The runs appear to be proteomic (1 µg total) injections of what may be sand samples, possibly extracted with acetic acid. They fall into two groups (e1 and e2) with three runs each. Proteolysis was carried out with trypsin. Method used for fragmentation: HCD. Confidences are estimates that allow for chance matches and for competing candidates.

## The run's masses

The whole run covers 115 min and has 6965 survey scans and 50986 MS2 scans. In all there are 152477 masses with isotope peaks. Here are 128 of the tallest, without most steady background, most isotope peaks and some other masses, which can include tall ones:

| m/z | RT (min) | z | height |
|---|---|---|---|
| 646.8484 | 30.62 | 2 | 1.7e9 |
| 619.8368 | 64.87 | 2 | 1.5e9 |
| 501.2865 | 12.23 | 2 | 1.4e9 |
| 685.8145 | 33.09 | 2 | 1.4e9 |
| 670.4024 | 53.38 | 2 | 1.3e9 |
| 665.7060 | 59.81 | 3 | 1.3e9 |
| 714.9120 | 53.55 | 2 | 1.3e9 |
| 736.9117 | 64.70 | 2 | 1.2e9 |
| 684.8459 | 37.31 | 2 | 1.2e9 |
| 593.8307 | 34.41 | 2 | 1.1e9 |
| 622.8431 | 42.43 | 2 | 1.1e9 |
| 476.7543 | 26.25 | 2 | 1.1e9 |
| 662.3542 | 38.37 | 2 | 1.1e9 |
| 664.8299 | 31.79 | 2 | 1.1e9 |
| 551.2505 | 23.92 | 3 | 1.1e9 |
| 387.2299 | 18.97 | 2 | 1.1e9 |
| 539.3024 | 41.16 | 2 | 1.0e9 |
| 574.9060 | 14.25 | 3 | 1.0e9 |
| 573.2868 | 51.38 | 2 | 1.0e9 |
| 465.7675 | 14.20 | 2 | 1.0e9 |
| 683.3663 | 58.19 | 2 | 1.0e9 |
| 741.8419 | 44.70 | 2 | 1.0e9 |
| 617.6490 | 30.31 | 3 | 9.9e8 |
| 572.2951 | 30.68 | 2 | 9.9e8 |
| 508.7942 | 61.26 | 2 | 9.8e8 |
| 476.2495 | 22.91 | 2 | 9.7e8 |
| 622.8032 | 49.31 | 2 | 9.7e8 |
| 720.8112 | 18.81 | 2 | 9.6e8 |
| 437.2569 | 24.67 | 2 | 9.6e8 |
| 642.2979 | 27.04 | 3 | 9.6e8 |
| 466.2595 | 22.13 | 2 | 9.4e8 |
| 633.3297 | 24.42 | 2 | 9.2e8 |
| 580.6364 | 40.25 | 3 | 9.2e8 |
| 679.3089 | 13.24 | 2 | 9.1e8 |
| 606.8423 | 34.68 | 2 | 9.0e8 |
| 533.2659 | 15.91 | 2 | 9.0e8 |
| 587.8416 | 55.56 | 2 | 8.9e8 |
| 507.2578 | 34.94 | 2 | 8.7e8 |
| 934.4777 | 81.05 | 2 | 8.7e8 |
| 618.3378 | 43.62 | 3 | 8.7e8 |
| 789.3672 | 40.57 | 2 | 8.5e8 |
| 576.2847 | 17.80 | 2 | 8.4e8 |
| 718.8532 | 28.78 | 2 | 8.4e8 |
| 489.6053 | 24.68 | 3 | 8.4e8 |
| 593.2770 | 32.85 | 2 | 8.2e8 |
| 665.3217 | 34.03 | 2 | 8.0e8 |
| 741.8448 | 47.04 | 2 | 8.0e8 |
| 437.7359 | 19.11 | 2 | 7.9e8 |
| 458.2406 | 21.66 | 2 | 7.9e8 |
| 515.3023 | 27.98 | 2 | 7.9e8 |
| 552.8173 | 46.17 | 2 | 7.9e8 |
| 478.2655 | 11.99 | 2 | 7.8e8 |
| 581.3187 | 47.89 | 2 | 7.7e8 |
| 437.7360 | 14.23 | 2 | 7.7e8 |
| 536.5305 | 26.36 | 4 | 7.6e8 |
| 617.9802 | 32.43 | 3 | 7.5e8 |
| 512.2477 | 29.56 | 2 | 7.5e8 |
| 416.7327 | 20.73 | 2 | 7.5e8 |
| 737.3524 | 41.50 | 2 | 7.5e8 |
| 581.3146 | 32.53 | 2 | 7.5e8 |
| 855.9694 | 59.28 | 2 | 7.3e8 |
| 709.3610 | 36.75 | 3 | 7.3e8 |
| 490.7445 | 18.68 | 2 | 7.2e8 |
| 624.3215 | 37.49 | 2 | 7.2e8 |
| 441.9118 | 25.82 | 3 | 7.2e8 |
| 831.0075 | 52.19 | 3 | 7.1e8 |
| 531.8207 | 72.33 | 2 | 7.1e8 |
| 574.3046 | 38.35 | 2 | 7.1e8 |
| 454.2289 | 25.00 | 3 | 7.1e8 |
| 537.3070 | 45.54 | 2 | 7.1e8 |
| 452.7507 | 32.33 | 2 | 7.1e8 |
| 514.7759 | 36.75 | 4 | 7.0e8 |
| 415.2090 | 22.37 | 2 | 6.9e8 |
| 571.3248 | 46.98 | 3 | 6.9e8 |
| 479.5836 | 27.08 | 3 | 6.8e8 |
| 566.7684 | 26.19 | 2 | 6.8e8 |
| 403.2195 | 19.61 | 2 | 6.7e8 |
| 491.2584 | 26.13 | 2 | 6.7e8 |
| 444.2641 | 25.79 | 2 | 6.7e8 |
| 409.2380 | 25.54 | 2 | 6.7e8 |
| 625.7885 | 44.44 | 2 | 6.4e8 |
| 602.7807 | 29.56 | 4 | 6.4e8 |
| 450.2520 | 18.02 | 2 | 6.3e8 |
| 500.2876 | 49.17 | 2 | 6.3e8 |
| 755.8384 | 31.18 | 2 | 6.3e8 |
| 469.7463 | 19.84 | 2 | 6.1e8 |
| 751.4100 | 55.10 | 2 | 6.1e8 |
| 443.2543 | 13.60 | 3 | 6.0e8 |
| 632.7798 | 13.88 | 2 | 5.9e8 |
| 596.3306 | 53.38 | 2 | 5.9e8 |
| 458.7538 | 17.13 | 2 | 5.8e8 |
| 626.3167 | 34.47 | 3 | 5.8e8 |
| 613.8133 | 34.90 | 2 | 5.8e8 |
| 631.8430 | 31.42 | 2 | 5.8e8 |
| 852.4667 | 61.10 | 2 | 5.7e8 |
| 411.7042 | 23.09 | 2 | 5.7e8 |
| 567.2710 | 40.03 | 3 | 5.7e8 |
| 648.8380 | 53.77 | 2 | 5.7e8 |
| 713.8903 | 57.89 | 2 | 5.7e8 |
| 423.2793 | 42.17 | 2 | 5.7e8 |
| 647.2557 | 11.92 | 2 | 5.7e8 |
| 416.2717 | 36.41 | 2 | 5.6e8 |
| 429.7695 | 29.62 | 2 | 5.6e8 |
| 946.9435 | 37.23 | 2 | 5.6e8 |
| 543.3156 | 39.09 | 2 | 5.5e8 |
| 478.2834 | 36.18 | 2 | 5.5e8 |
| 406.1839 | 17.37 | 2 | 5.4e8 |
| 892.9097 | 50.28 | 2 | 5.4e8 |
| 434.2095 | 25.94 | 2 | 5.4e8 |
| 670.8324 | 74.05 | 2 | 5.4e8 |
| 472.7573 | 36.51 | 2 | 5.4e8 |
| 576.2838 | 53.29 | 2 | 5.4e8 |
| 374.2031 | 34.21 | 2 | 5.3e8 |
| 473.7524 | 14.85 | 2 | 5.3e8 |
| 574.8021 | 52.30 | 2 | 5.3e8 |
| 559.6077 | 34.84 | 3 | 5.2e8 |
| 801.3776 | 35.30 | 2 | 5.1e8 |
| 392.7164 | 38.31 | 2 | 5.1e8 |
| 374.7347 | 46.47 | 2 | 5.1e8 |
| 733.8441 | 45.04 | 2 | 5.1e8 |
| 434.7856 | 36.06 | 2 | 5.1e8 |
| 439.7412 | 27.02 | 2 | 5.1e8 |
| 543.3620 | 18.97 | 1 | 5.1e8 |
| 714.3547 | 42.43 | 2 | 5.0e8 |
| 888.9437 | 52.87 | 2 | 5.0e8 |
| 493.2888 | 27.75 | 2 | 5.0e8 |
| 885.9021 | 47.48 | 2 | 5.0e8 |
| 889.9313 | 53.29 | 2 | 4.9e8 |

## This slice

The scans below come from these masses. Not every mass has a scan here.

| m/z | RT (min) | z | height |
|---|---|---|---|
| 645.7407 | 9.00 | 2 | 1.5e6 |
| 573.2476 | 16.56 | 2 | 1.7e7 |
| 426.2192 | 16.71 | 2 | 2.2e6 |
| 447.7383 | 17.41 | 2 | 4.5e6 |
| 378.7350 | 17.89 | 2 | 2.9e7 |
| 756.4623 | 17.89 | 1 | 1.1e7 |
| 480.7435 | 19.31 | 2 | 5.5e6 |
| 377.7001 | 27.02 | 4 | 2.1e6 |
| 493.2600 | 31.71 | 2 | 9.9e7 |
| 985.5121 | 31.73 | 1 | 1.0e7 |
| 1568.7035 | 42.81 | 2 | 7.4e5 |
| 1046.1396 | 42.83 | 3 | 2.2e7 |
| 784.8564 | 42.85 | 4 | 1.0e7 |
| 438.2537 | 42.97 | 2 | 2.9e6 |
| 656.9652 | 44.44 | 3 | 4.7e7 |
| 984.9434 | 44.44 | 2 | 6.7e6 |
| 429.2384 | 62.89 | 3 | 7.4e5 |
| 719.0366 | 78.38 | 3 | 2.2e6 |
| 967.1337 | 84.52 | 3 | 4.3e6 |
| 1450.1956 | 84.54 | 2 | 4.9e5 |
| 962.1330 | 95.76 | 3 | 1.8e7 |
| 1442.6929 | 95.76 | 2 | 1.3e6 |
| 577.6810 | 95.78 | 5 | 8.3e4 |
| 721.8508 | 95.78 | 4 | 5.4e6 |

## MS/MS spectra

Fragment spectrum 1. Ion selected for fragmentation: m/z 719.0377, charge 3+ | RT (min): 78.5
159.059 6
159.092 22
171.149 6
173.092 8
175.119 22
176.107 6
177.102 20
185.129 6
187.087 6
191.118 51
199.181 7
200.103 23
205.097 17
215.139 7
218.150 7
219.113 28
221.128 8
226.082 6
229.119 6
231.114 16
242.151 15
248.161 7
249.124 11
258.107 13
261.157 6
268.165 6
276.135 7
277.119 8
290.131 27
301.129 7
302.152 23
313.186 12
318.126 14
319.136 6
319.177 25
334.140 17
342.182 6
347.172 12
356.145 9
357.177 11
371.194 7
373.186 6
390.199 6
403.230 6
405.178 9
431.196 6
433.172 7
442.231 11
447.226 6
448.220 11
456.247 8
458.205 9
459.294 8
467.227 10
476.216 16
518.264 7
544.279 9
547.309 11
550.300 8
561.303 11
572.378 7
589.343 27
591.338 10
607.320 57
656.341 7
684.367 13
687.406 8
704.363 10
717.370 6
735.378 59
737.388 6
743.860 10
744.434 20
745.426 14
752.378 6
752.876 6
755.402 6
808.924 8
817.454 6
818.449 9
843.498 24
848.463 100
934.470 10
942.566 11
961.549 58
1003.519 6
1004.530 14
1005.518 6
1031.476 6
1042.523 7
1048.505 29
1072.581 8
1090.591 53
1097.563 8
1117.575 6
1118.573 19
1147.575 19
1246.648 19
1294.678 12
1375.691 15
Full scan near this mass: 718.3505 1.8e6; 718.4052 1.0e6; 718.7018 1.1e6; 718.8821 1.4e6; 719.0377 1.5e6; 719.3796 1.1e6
Identified fragments: y2 +AK (218.150), y5 +SEI (547.309), y6 +H (684.367), y8 +SY (934.470), y9 +N (1048.505), y10 +V (1147.575), y11 +V (1246.648), y12 +E (1375.691), y13(2+) +Q (752.378), y14(2+) +L (808.924), b2 +AF (219.113), b4 +FT (467.227), y9-NH3 (1031.476), y13-NH3(2+) (743.860), a2 (191.118), y13(2+) isotope (752.876)
Suggested sequence: AFFTALQEVVNSYHSEIAK isolated at M+1
Conf.: 99%

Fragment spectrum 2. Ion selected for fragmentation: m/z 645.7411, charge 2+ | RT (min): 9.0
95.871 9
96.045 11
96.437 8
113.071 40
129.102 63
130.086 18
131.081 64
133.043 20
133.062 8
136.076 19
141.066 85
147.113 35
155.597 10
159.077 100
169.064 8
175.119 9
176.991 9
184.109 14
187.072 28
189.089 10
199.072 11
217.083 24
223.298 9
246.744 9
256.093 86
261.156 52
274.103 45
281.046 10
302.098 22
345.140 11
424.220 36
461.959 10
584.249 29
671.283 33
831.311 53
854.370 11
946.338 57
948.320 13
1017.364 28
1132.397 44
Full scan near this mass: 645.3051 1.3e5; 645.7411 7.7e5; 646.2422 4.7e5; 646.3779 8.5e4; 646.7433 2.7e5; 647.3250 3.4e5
Identified fragments: y1 +K (147.113), y2 +N (261.156), y3 +Y (424.220), y4 +C(+57.02) (584.249), y5 +S (671.283), y6 +C(+57.02) (831.311), y7 +D (946.338), y9 +DA (1132.397), b2 +GT (159.077), b3 +D (274.103), b4 +A (345.140), y1-H2O (129.102), y1-NH3 (130.086), b2-H2O (141.066), b3-H2O (256.093), a2 (131.081), int. DA (187.072), int. TD-H2O (199.072), int. TD (217.083), int. DAD (302.098), immonium C(cam) (133.043), immonium Y (136.076)
Suggested sequence: GTDADC(+57.02)SC(+57.02)YNK
Conf.: 99%

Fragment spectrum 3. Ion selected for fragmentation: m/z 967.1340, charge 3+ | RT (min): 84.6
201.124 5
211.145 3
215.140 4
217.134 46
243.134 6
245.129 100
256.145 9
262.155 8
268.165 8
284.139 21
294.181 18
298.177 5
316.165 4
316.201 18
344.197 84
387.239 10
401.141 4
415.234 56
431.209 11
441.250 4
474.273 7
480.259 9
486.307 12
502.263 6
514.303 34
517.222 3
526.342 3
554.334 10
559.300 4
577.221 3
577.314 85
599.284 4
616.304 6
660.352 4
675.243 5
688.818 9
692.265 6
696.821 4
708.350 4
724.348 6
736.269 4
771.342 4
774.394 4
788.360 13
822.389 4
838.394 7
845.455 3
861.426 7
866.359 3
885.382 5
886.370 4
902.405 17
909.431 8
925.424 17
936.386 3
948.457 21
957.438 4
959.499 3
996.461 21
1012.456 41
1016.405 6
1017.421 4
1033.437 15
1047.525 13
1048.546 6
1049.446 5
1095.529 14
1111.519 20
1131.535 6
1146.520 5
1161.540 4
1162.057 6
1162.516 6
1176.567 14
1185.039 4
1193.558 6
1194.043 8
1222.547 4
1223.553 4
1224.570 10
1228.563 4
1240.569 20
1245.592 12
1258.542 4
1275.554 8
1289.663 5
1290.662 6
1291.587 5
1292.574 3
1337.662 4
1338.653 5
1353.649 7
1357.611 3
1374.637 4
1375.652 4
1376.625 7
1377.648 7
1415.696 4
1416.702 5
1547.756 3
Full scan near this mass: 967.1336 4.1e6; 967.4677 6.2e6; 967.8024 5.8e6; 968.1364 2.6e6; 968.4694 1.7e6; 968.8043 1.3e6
Identified fragments: y2 +FK (294.181), y3 +W (480.259), y4 +P (577.314), y5 +M(+15.99) (724.348), y6 +N (838.394), y7 +S (925.424), y8 +S (1012.456), y9 +V (1111.519), y10 +E (1240.569), y11 +L (1353.649), b3 +AVP (268.165), b4 +F (415.234), b5 +V (514.303), b14 (1415.696), y4-H2O (559.300), y5-CH4SO (660.352), y6-CH4SO (774.394), y7-CH4SO (861.426), y8-CH4SO (948.457), y9-CH4SO (1047.525), y10-CH4SO (1176.567), y10-H2O (1222.547), y21-NH3(2+) (1185.039), a4 (387.239), a5 (486.307), int. PIS (298.177), int. VPF (344.197), int. NGDN (401.141), int. PWF (431.209), int. PFVP (441.250), int. PISGF (502.263), int. PFVPI (554.334), y10-H2O isotope (1223.553), b14 isotope (1416.702)
Suggested sequence: AVPFVPISGFNGDNMLEVSSNM(+15.99)PWFK
Conf.: 99%

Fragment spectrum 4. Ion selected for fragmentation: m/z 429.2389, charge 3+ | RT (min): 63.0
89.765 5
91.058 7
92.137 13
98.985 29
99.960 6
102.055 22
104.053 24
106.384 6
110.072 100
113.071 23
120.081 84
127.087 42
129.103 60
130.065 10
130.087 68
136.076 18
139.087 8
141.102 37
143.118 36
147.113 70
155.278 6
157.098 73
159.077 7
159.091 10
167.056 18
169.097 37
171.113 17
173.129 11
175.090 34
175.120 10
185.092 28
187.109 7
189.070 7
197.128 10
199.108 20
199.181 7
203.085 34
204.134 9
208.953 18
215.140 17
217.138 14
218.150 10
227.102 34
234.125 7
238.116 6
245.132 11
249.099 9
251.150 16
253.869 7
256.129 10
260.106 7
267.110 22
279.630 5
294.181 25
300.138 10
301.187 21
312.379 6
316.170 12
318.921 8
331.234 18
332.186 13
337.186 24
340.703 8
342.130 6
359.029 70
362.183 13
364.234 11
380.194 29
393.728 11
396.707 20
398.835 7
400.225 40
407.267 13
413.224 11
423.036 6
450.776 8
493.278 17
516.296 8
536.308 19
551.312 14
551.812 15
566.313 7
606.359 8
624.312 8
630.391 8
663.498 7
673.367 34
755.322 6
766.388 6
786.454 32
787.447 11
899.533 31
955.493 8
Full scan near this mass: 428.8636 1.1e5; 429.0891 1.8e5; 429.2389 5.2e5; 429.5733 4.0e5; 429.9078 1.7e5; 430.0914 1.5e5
Identified fragments: y1 +K (147.113), y2 +F (294.181), y3 +L (407.267), y3(2+) (204.134), y4 +E (536.308), y5 +H (673.367), y5(2+) (337.186), y6 +L (786.454), y6(2+) (393.728), y7 +L (899.533), y9(2+) +AM (551.312), y10(3+) +P (400.225), b2 +SP (185.092), b3 +A (256.129), y1-H2O (129.103), y1-NH3 (130.087), b3-H2O (238.116), a2 (157.098), int. PAM (300.138), int. AML (316.170), int. LHE-H2O (362.183), int. LLH (364.234), int. LHE (380.194), int. PAML (413.224), int. LLHE (493.278), immonium E (102.055), immonium M (104.053), immonium H (110.072), immonium F (120.081), y9(2+) isotope (551.812)
Suggested sequence: SPAMLLHELFK
Conf.: 99%

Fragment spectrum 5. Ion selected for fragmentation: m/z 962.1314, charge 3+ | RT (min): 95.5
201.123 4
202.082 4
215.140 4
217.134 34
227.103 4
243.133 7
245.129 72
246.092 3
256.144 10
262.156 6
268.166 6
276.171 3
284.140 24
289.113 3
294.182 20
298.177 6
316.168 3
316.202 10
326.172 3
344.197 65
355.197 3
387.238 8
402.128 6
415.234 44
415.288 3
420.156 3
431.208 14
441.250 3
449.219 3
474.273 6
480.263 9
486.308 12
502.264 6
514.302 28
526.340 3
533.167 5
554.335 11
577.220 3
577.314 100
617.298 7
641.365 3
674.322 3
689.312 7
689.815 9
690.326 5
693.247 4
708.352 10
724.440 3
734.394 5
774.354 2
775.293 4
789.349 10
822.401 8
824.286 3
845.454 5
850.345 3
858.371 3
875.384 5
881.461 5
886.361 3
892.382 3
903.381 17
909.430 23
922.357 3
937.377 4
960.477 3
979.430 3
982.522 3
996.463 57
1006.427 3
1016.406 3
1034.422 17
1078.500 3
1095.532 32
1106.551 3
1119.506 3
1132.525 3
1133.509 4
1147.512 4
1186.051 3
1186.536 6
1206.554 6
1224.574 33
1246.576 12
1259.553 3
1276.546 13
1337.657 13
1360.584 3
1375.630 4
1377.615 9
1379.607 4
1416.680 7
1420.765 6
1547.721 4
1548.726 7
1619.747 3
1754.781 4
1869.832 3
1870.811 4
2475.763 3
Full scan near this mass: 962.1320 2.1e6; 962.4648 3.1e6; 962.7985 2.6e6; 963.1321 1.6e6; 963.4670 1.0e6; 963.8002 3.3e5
Against scan 3, this peptide measures about 15.01 Da lighter. Recurring here: that scan's b3, b4, b5, y2, y3 and y4.
Identified fragments: y2 +FK (294.182), y3 +W (480.263), y4 +P (577.314), y5 +M (708.352), y6 +N (822.401), y7 +S (909.430), y8 +S (996.463), y9 +V (1095.532), y10 +E (1224.574), y11 +L (1337.657), y15 (1754.781), y16 +N(+0.98) (1869.832), y21(2+) (1186.051), b3 +AVP (268.166), b4 +F (415.234), b5 +V (514.302), b7 +PI (724.440), b14 (1416.680), b15 +M (1547.721), y2-H2O (276.171), y8-NH3 (979.430), y9-NH3 (1078.500), y10-H2O (1206.554), a4 (387.238), a5 (486.308), int. IS (201.123), int. SN (202.082), int. LE-CO (215.140), int. PF-CO (217.134), int. LE (243.133), int. PF (245.129), int. NM (246.092), int. PW-CO (256.144), int. PW (284.140), int. SSN (289.113), int. PIS (298.177), int. VPF (344.197), int. PISG (355.197), int. N(+0.98)GDN (402.128), int. SSNM (420.156), int. PWF (431.208), int. PFVP (441.250), int. PISGF (502.264), int. PFVPI (554.335), int. PISGFN(+0.98) (617.298), int. PFVPIS (641.365)
Suggested sequence: AVPFVPISGFN(+0.98)GDNMLEVSSNMPWFK
Conf.: 90%

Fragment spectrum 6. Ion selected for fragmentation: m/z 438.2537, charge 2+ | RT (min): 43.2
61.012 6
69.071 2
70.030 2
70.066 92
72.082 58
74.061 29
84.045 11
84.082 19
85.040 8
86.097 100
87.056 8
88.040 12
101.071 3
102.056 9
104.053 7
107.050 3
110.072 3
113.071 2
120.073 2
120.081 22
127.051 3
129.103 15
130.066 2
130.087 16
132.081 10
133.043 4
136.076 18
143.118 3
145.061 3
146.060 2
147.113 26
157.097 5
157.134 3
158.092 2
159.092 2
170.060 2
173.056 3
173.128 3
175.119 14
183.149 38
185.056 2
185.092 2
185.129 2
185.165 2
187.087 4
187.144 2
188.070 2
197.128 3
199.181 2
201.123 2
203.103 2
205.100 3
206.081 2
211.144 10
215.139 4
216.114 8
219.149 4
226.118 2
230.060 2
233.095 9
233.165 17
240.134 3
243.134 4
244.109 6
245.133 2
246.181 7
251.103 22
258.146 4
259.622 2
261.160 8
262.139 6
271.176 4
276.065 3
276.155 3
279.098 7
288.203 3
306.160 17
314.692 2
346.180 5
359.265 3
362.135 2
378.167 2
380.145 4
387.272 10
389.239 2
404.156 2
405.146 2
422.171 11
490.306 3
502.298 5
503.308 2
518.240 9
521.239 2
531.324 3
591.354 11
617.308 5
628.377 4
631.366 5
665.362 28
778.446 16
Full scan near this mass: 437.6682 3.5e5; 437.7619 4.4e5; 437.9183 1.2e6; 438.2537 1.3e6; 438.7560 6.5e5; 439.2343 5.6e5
Identified fragments: y1 +R (175.119), y2 +L (288.203), y3 +V (387.272), y4 +D (502.298), y5 +Y (665.362), y6 +L (778.446), b2 +PL (211.144), y1-NH3 (158.092), y2-NH3 (271.176), a2 (183.149), int. YD-CO (251.103), int. YD (279.098), int. YDV (378.167), immonium P (70.066), immonium V (72.082), immonium L/I (86.097), immonium D (88.040), immonium Y (136.076)
Suggested sequence: PLYDVLR
Conf.: 90%

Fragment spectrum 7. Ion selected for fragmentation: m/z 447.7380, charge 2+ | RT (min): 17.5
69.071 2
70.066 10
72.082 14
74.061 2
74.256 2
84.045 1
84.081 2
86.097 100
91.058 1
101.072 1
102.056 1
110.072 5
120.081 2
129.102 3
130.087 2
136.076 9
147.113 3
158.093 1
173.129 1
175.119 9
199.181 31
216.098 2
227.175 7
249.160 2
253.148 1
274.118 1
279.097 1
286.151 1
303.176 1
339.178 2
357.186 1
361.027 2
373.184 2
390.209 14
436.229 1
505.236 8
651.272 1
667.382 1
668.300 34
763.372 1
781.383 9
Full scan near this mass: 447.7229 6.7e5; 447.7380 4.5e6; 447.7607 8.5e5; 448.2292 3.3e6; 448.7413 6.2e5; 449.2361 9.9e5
Identified fragments: y1 +R (175.119), y2 +Q (303.176), y3 +S (390.209), y4 +D (505.236), y5 +Y (668.300), y6 +L (781.383), b2 +IL (227.175), y1-NH3 (158.093), y2-NH3 (286.151), y3-NH3 (373.184), y5-NH3 (651.272), y6-H2O (763.372), a2 (199.181), int. SQ (216.098), int. YD (279.097), immonium Q-NH3 (84.045), immonium L/I (86.097), immonium Q (101.072), immonium Y (136.076)
Suggested sequence: ILYDSQR
Conf.: 99%

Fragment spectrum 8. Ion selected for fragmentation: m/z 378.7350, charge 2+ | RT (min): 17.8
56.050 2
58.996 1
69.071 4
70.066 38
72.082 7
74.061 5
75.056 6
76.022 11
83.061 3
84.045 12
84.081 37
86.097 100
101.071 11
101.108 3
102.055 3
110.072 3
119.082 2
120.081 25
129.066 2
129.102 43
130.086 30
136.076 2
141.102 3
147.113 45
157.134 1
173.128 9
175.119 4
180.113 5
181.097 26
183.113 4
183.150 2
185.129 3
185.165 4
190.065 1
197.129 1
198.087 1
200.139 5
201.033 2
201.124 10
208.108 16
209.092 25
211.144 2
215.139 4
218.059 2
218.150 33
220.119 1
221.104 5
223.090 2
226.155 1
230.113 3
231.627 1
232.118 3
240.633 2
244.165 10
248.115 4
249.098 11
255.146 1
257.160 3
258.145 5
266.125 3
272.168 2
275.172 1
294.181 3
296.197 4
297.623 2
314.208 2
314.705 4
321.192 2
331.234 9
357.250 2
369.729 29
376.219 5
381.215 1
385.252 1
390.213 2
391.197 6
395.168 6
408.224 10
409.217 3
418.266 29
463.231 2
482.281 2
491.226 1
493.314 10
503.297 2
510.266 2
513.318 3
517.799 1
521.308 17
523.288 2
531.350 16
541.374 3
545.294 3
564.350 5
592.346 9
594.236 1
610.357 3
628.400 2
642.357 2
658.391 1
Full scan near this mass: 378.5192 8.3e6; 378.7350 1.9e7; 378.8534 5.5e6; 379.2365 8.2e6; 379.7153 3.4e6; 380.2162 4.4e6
Identified fragments: y1 +K (147.113), y2 +A (218.150), y3 +L (331.234), y4 +S (418.266), y5 +L (531.350), y6 +P (628.400), y6(2+) (314.705), b6 (610.357), y1-H2O (129.102), y1-NH3 (130.086), y2-H2O (200.139), y2-NH3 (201.124), y3-NH3 (314.208), b2-H2O (208.108), b2-NH3 (209.092), b3-H2O (321.192), b4-H2O (408.224), b5-H2O (521.308), b6-H2O (592.346), a1 (101.071), parent-H2O(2+) (369.729), int. LA-CO (157.134), int. PL-CO (183.150), int. LA (185.129), int. PL (211.144), immonium P (70.066), immonium Q-NH3 (84.045), immonium K-NH3 (84.081), immonium L/I (86.097), immonium K (101.108)
Suggested sequence: QPLSLAK
Conf.: 99%

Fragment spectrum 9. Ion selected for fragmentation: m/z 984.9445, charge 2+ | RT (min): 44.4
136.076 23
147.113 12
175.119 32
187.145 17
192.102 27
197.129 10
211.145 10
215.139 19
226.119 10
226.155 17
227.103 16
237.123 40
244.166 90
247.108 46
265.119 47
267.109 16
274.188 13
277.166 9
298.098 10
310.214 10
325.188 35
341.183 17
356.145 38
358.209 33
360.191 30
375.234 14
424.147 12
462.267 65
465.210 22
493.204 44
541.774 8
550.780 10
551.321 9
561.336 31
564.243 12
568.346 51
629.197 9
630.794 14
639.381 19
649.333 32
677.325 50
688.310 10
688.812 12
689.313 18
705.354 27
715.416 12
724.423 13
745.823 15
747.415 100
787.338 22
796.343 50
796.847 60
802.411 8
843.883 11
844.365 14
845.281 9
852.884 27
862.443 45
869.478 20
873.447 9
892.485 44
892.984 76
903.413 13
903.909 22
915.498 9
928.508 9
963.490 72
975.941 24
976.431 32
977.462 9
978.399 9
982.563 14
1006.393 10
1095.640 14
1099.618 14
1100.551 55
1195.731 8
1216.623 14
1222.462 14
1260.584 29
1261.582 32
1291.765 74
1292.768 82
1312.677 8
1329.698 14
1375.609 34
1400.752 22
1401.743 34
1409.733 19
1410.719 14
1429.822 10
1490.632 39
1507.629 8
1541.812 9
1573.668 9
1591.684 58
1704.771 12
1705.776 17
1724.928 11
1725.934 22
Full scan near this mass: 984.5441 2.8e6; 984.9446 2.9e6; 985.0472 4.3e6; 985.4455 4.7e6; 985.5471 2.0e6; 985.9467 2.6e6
Identified fragments: y1 +R (175.119), y2 +V (274.188), y3 +T (375.234), y4 +S (462.267), y5 +V (561.336), y6 +W (747.415), y7 +D (862.443), y8 +T (963.490), y9 +H (1100.551), y9(2+) (550.780), y10 +C(+57.02) (1260.584), y10(2+) (630.794), y11 +D (1375.609), y11(2+) (688.310), y12 +D (1490.632), y12(2+) (745.823), y13 +T (1591.684), y13(2+) (796.343), y14 +I (1704.771), y14(2+) (852.884), y15(2+) +T (903.413), b2 +YT (265.119), b8 (1006.393), b10 +TD (1222.462), b12 +WV (1507.629), y3-NH3 (358.209), y9-H2O(2+) (541.774), y13-H2O (1573.668), y13-H2O(2+) (787.338), y14-H2O(2+) (843.883), b2-H2O (247.108), b3-H2O (360.191), a2 (237.123), a8 (978.399), parent-H2O(2+) (975.941), parent-NH3(2+) (976.431), int. TI-CO (187.145), int. TI-H2O (197.129), int. TI (215.139), int. C(+57.02)H (298.098), immonium Y (136.076), y11(2+) isotope (688.812), y11(2+) 2nd isotope (689.313), y13(2+) isotope (796.847), y15(2+) isotope (903.909), y10 isotope (1261.582), y14 isotope (1705.776)
Suggested sequence: YTITDDC(+57.02)HTDWVSTVR
Conf.: 99%
Probable co-eluting peptide: IAPEEHPVLLTEAPLNPK (2+, m/z 984.55): y1 (147.113), y2 (244.166), y5 (568.346), y6 (639.381), b6 (677.325), y8 (869.478), b8 (873.447), y9 (982.563), y10 (1095.640), b10 (1099.618), y12 (1291.765), b12 (1329.698), b13 (1400.752), b16 (1724.928)

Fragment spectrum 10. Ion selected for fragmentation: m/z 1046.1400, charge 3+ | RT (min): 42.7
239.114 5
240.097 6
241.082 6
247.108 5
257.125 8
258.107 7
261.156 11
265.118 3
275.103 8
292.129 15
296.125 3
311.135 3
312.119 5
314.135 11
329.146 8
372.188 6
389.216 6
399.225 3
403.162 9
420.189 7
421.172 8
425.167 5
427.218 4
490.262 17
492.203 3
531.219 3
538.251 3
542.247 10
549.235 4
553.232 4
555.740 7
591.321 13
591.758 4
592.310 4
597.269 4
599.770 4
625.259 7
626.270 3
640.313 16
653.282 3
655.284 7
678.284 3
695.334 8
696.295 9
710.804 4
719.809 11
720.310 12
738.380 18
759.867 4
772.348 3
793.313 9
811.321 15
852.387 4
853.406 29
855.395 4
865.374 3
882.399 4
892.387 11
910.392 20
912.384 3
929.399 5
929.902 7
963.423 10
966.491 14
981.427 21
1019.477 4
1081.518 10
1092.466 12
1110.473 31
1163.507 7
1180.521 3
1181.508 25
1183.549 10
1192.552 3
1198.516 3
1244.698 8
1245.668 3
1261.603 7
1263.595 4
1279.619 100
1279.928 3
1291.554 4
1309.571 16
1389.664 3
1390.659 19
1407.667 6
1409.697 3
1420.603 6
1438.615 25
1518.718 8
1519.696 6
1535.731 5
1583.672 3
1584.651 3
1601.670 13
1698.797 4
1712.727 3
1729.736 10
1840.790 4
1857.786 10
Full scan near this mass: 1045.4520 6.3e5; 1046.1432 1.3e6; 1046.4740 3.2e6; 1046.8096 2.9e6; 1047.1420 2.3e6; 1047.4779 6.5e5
Identified fragments: y3 +GGK (261.156), y4 +Q (389.216), y5 +T (490.262), y7 +FT (738.380), y8 +D (853.406), y9 +I (966.491), y10 +D (1081.518), y12 +PT (1279.619), y12(2+) (640.313), y13 +Q (1407.667), y14 +Q (1535.731), y15 +Y (1698.797), b6 (625.259), b7 +A (696.295), b8 +D (811.321), b9 +V (910.392), b10 +A (981.427), b11 +E (1110.473), b11(2+) (555.740), b12 +A (1181.508), b13 +Q (1309.571), b13(2+) (655.284), b14 +E (1438.615), b14(2+) (719.809), b15 +Y (1601.670), b16 +Q (1729.736), b16(2+) (865.374), b17 +Q (1857.786), b17(2+) (929.399), y4-NH3 (372.188), y12-H2O (1261.603), y13-H2O (1389.664), y13-NH3 (1390.659), y13-H2O(2+) (695.334), y14-NH3 (1518.718), b2-H2O (241.082), b7-H2O (678.284), b8-H2O (793.313), b9-H2O (892.387), b10-H2O (963.423), b11-H2O (1092.466), b12-H2O (1163.507), b13-H2O (1291.554), b14-H2O (1420.603), b14-H2O(2+) (710.804), b15-H2O (1583.672), b15-NH3 (1584.651), a9 (882.399), int. QE-H2O (240.097), int. QQ (257.125), int. QE (258.107), int. YQ (292.129), int. PTD-H2O (296.125), int. EAQ-H2O (311.135), int. PTD (314.135), int. EAQ (329.146), int. QEY-H2O (403.162), int. YQQ (420.189), int. QEY (421.172), int. PTDI (427.218), int. PTDID (542.247), int. QEYQ (549.235), b14(2+) isotope (720.310), b17(2+) isotope (929.902)
Suggested sequence: EETGAHADVAEAQEYQQPTDIDFTTQGGK
Conf.: 99%

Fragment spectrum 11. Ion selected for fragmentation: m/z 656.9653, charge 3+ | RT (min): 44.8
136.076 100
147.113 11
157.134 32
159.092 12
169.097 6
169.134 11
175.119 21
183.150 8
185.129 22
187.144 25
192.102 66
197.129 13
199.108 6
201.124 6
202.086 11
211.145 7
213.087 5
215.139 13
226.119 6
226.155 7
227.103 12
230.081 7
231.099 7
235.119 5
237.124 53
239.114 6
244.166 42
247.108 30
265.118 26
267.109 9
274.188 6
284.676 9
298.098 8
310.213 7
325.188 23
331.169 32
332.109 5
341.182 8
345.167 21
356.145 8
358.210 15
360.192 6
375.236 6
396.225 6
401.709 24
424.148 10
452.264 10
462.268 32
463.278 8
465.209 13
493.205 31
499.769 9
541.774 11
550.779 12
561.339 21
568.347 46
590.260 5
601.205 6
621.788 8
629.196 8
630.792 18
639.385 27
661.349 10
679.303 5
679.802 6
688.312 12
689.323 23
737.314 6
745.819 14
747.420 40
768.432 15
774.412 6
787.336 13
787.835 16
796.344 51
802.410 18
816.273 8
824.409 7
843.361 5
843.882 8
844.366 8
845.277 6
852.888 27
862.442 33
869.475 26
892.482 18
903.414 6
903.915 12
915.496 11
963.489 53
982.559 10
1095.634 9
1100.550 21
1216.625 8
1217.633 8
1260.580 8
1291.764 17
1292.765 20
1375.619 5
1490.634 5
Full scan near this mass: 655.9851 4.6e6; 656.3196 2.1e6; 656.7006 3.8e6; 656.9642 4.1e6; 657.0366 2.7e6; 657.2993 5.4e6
The same neutral mass as scan 9, in a different charge state and at about the same time. Recurring here: scan 9's y10(2+), y11, y11(2+), y12, y12(2+), y13(2+), y14(2+) and y15(2+).
Identified fragments: y1 +R (175.119), y2 +V (274.188), y3 +T (375.236), y4 +S (462.268), y5 +V (561.339), y6 +W (747.420), y7 +D (862.442), y8 +T (963.489), y9 +H (1100.550), y9(2+) (550.779), y10 +C(+57.02) (1260.580), y10(2+) (630.792), y11 +D (1375.619), y11(2+) (688.312), y12 +D (1490.634), y12(2+) (745.819), y13(2+) +T (796.344), y14(2+) +I (852.888), y15(2+) +T (903.414), b2 +YT (265.118), y3-NH3 (358.210), y9-H2O(2+) (541.774), y10-H2O(2+) (621.788), y11-H2O(2+) (679.303), y11-NH3(2+) (679.802), y12-NH3(2+) (737.314), y13-H2O(2+) (787.336), y13-NH3(2+) (787.835), y14-H2O(2+) (843.882), y14-NH3(2+) (844.366), b2-H2O (247.108), b3-H2O (360.192), a2 (237.124), int. TI-CO (187.144), int. TI-H2O (197.129), int. TV (201.124), int. TI (215.139), int. HT (239.114), int. C(+57.02)H (298.098), int. TDD (332.109), immonium Y (136.076), immonium W (159.092), y15(2+) isotope (903.915)
Suggested sequence: YTITDDC(+57.02)HTDWVSTVR
Conf.: 99%
Probable co-eluting peptide: IAPEEHPVLLTEAPLNPK (3+, m/z 656.70): y1 (147.113), b2 (185.129), y2 (244.166), y5 (568.347), y6 (639.385), y7 (768.432), y8 (869.475), y9 (982.559), y12 (1291.764)

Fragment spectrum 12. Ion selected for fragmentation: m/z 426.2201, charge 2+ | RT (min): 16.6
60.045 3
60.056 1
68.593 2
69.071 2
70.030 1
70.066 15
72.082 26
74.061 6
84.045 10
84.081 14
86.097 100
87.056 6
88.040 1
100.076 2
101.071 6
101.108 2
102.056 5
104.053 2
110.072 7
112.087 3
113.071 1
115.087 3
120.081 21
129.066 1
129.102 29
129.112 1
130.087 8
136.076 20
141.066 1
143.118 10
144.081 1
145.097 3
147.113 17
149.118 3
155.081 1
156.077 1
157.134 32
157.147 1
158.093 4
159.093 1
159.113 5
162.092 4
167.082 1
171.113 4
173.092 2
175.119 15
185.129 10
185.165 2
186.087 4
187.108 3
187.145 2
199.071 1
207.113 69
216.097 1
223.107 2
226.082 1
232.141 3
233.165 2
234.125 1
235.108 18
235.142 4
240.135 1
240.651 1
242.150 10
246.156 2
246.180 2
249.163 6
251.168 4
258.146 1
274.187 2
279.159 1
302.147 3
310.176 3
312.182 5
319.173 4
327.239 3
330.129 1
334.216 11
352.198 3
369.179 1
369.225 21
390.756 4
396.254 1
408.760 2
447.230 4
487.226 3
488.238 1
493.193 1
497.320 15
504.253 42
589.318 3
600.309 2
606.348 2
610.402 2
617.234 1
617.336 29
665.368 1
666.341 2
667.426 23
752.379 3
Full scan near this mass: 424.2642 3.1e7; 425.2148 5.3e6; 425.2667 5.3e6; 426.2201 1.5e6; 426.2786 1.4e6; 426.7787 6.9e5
Identified fragments: y1 +R (175.119), y2 +G (232.141), y3 +S (319.173), y4 +Q (447.230), y5 +G (504.253), y6 +I (617.336), b2 +SF (235.108), y1-NH3 (158.093), y3-NH3 (302.147), y5-NH3 (487.226), y6-NH3 (600.309), a1 (60.045), a2 (207.113), int. IG-CO (143.118), int. IG (171.113), int. GQ (186.087), int. QS (216.097), immonium Q-NH3 (84.045), immonium L/I (86.097), immonium Q (101.071), immonium R-NH3 (112.087), immonium F (120.081), immonium R (129.112)
Suggested sequence: SFIGQSGR
Conf.: 90%
Probable co-eluting peptide: AIGIKPPR (2+, m/z 426.28): b2 (185.129), b3 (242.150), y3 (369.225), y4 (497.320), y5 (610.402), y6 (667.426)

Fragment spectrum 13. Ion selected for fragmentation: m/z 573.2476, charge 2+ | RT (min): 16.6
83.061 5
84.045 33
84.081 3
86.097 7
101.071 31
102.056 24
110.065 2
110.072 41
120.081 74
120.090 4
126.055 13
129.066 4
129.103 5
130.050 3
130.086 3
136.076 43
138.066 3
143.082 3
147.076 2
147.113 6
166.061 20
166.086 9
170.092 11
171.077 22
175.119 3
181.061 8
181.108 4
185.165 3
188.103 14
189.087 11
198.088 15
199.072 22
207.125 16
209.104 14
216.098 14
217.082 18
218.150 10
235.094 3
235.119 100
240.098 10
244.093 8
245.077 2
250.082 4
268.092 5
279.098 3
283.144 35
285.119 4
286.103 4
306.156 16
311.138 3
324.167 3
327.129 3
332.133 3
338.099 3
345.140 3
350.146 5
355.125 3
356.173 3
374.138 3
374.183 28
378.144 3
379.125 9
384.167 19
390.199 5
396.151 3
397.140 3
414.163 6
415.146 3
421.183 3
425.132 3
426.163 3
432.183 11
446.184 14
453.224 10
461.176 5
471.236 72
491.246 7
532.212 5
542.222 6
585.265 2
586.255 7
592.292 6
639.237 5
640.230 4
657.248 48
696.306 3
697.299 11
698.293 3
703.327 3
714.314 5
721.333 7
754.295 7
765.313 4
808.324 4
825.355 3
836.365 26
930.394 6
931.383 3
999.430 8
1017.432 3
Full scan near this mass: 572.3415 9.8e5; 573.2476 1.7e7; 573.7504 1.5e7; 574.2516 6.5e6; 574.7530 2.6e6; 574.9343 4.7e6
Identified fragments: y1 +F (166.086), y3 +HA (374.183), y4 +P (471.236), y6 +QD (714.314), y8 +SE (930.394), y9 +S (1017.432), b2 +QS (216.098), y3-H2O (356.173), y4-H2O (453.224), y6-H2O (696.306), y6-NH3 (697.299), y7-H2O (825.355), b2-H2O (198.088), b2-NH3 (199.072), b3-H2O (285.119), b3-NH3 (286.103), b4-H2O (414.163), b4-NH3 (415.146), b5-H2O (542.222), b6-H2O (657.248), b7-H2O (754.295), b8-H2O(2+) (446.184), a1 (101.071), a2 (188.103), int. HA-CO (181.108), int. SE-CO (189.087), int. PH-CO (207.125), int. HA (209.104), int. SE (217.082), int. PH (235.119), int. QD (244.093), int. PHA (306.156), int. SEQ-H2O (327.129), int. SEQ (345.140), int. DPH (350.146), int. DPHA (421.183), immonium E-H2O (84.045), immonium E (102.056), immonium H (110.072), immonium F (120.081)
Suggested sequence: QSSEQDPHAF
Conf.: 99%

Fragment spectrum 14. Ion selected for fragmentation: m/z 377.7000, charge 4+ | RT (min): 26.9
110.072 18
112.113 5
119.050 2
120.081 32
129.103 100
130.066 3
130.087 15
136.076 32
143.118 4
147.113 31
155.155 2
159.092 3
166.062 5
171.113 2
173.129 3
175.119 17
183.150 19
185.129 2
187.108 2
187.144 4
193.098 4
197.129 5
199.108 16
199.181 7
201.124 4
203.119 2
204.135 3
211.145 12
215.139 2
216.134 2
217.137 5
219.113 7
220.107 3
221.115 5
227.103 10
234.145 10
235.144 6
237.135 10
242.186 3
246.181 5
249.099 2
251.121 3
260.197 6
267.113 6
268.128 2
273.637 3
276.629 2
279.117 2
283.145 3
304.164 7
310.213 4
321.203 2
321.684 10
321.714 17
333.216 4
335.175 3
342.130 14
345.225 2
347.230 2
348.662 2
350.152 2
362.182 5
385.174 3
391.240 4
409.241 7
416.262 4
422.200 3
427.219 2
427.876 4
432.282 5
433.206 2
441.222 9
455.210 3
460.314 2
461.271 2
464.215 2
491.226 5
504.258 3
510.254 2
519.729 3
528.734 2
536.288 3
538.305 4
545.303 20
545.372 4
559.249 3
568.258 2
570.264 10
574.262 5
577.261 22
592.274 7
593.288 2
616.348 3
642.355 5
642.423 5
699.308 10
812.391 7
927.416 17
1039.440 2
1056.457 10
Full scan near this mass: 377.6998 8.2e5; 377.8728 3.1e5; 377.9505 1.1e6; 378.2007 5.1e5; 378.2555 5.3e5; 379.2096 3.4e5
Identified fragments: y1 +R (175.119), y2 +E (304.164), y3 +H (441.222), y3(2+) (221.115), y4 +E (570.264), y5 +E (699.308), y5(2+) (350.152), y6 +L (812.391), y7 +D (927.416), y7(2+) (464.215), y8 +E (1056.457), y8(2+) (528.734), y9(2+) +P (577.261), y9(3+) (385.174), y10(3+) +K (427.876), y4-H2O(2+) (276.629), y7-H2O(2+) (455.210), y8-NH3 (1039.440), y8-H2O(2+) (519.729), y9-H2O(2+) (568.258), a2 (199.181), int. PED (342.130), immonium H (110.072)
Suggested sequence: LIKPEDLEEHER
Conf.: 99%

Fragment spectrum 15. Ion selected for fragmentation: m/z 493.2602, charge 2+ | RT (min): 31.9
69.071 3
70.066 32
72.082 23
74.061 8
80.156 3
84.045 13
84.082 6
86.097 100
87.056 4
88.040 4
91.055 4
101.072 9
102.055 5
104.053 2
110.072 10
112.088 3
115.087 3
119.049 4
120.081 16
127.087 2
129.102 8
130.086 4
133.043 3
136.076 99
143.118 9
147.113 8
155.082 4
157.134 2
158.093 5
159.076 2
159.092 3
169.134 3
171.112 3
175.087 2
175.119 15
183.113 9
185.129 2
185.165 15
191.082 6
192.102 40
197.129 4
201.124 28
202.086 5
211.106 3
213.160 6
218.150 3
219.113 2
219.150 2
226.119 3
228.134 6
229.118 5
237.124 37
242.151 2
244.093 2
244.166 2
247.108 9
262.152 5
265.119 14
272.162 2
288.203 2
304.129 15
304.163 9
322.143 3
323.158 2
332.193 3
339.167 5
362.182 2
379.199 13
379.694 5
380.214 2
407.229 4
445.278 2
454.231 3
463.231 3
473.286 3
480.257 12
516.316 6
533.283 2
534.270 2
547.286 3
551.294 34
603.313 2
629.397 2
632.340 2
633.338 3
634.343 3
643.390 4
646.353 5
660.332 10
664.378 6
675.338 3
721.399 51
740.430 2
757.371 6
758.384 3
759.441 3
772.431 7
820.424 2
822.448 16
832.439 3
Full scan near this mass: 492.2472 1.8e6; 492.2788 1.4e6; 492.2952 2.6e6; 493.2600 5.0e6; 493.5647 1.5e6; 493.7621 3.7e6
Identified fragments: y1 +R (175.119), y4 +TGF (480.257), y5 +A (551.294), y6 +I (664.378), y7 +G (721.399), y8 +T (822.448), b2 +YT (265.119), b3 +G (322.143), y1-NH3 (158.093), y3-NH3 (362.182), y4-NH3 (463.231), y5-H2O (533.283), y5-NH3 (534.270), b2-H2O (247.108), b3-H2O (304.129), a2 (237.124), int. GI-CO (143.118), int. IA-CO (157.134), int. TG (159.076), int. GI (171.112), int. IA (185.129), int. GIA (242.151), int. TGI (272.162), immonium T (74.061), immonium L/I (86.097), immonium R-NH3 (112.088), immonium F (120.081), immonium Y (136.076)
Suggested sequence: YTGIATGFR
Conf.: 99%

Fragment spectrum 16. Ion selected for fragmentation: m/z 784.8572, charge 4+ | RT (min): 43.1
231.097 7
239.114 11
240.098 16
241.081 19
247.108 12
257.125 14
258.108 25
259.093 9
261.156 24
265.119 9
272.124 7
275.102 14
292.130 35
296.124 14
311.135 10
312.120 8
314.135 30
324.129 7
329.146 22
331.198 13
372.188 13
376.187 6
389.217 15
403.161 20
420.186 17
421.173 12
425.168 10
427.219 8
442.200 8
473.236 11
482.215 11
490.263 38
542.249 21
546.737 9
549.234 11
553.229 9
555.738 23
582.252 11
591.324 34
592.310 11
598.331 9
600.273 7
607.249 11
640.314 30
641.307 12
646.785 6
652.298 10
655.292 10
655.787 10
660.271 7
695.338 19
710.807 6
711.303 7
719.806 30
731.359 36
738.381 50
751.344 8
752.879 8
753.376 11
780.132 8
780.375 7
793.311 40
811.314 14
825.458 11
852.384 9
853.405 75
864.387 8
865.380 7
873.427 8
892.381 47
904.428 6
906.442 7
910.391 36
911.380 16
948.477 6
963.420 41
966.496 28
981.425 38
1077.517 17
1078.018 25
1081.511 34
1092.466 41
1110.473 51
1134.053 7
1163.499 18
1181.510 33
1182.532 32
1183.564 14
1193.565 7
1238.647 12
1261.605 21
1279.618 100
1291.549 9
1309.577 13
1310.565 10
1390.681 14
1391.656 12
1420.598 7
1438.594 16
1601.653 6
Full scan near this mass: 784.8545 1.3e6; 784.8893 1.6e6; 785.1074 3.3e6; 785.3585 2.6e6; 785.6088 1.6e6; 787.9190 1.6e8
Same neutral mass as scan 10, at another charge and at about the same time. Shared peaks include that scan's y4, y5, y7, y8, y9, y10, y12 and y12(2+).
Identified fragments: y3 +GGK (261.156), y4 +Q (389.217), y5 +T (490.263), y7 +FT (738.381), y8 +D (853.405), y9 +I (966.496), y10 +D (1081.511), y12 +PT (1279.618), y12(2+) (640.314), b2 +EE (259.093), b8 (811.314), b9 +V (910.391), b10 +A (981.425), b11 +E (1110.473), b11(2+) (555.738), b12 +A (1181.510), b13 +Q (1309.577), b13(2+) (655.292), b14 +E (1438.594), b14(2+) (719.806), b15 +Y (1601.653), b16(2+) +Q (865.380), y4-NH3 (372.188), y5-NH3 (473.236), y9-H2O (948.477), y12-H2O (1261.605), y13-H2O(2+) (695.338), b2-H2O (241.081), b6-H2O (607.249), b8-H2O (793.311), b9-H2O (892.381), b10-H2O (963.420), b10-H2O(2+) (482.215), b11-H2O (1092.466), b11-H2O(2+) (546.737), b12-H2O (1163.499), b12-H2O(2+) (582.252), b13-H2O (1291.549), b13-NH3(2+) (646.785), b14-H2O (1420.598), b14-H2O(2+) (710.807), b14-NH3(2+) (711.303), a2 (231.097), int. QE-H2O (240.098), int. QQ (257.125), int. QE (258.108), int. AEA (272.124), int. YQ (292.130), int. PTD-H2O (296.124), int. EAQ-H2O (311.135), int. PTD (314.135), int. HAD (324.129), int. EAQ (329.146), int. IDF (376.187), int. QEY-H2O (403.161), int. YQQ (420.186), int. QEY (421.173), int. PTDI (427.219), int. PTDID (542.249), int. QEYQ (549.234)
Suggested sequence: EETGAHADVAEAQEYQQPTDIDFTTQGGK
Conf.: 99%

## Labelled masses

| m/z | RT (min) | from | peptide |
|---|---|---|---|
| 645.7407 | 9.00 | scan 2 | GTDADC(+57.02)SC(+57.02)YNK |
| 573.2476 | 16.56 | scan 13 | QSSEQDPHAF |
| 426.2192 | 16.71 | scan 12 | SFIGQSGR |
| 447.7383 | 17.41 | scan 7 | ILYDSQR |
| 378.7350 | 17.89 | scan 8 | QPLSLAK |
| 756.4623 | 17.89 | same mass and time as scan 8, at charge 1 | QPLSLAK |
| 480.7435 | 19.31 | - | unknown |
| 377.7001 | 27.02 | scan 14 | LIKPEDLEEHER |
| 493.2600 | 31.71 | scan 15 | YTGIATGFR |
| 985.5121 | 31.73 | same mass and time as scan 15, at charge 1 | YTGIATGFR |
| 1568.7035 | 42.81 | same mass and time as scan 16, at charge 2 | EETGAHADVAEAQEYQQPTDIDFTTQGGK |
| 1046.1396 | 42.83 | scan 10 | EETGAHADVAEAQEYQQPTDIDFTTQGGK |
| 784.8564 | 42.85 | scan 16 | EETGAHADVAEAQEYQQPTDIDFTTQGGK |
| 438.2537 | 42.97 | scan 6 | PLYDVLR |
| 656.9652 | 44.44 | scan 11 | YTITDDC(+57.02)HTDWVSTVR |
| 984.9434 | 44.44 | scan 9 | YTITDDC(+57.02)HTDWVSTVR |
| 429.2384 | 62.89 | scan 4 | SPAMLLHELFK |
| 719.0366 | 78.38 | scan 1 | AFFTALQEVVNSYHSEIAK isolated at M+1 |
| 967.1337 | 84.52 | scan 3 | AVPFVPISGFNGDNMLEVSSNM(+15.99)PWFK |
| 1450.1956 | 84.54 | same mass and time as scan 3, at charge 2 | AVPFVPISGFNGDNMLEVSSNM(+15.99)PWFK |
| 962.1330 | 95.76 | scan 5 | AVPFVPISGFN(+0.98)GDNMLEVSSNMPWFK |
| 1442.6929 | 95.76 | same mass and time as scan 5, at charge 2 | AVPFVPISGFN(+0.98)GDNMLEVSSNMPWFK |
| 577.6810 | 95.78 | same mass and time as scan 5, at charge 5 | AVPFVPISGFN(+0.98)GDNMLEVSSNMPWFK |
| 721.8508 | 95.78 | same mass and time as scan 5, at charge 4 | AVPFVPISGFN(+0.98)GDNMLEVSSNMPWFK |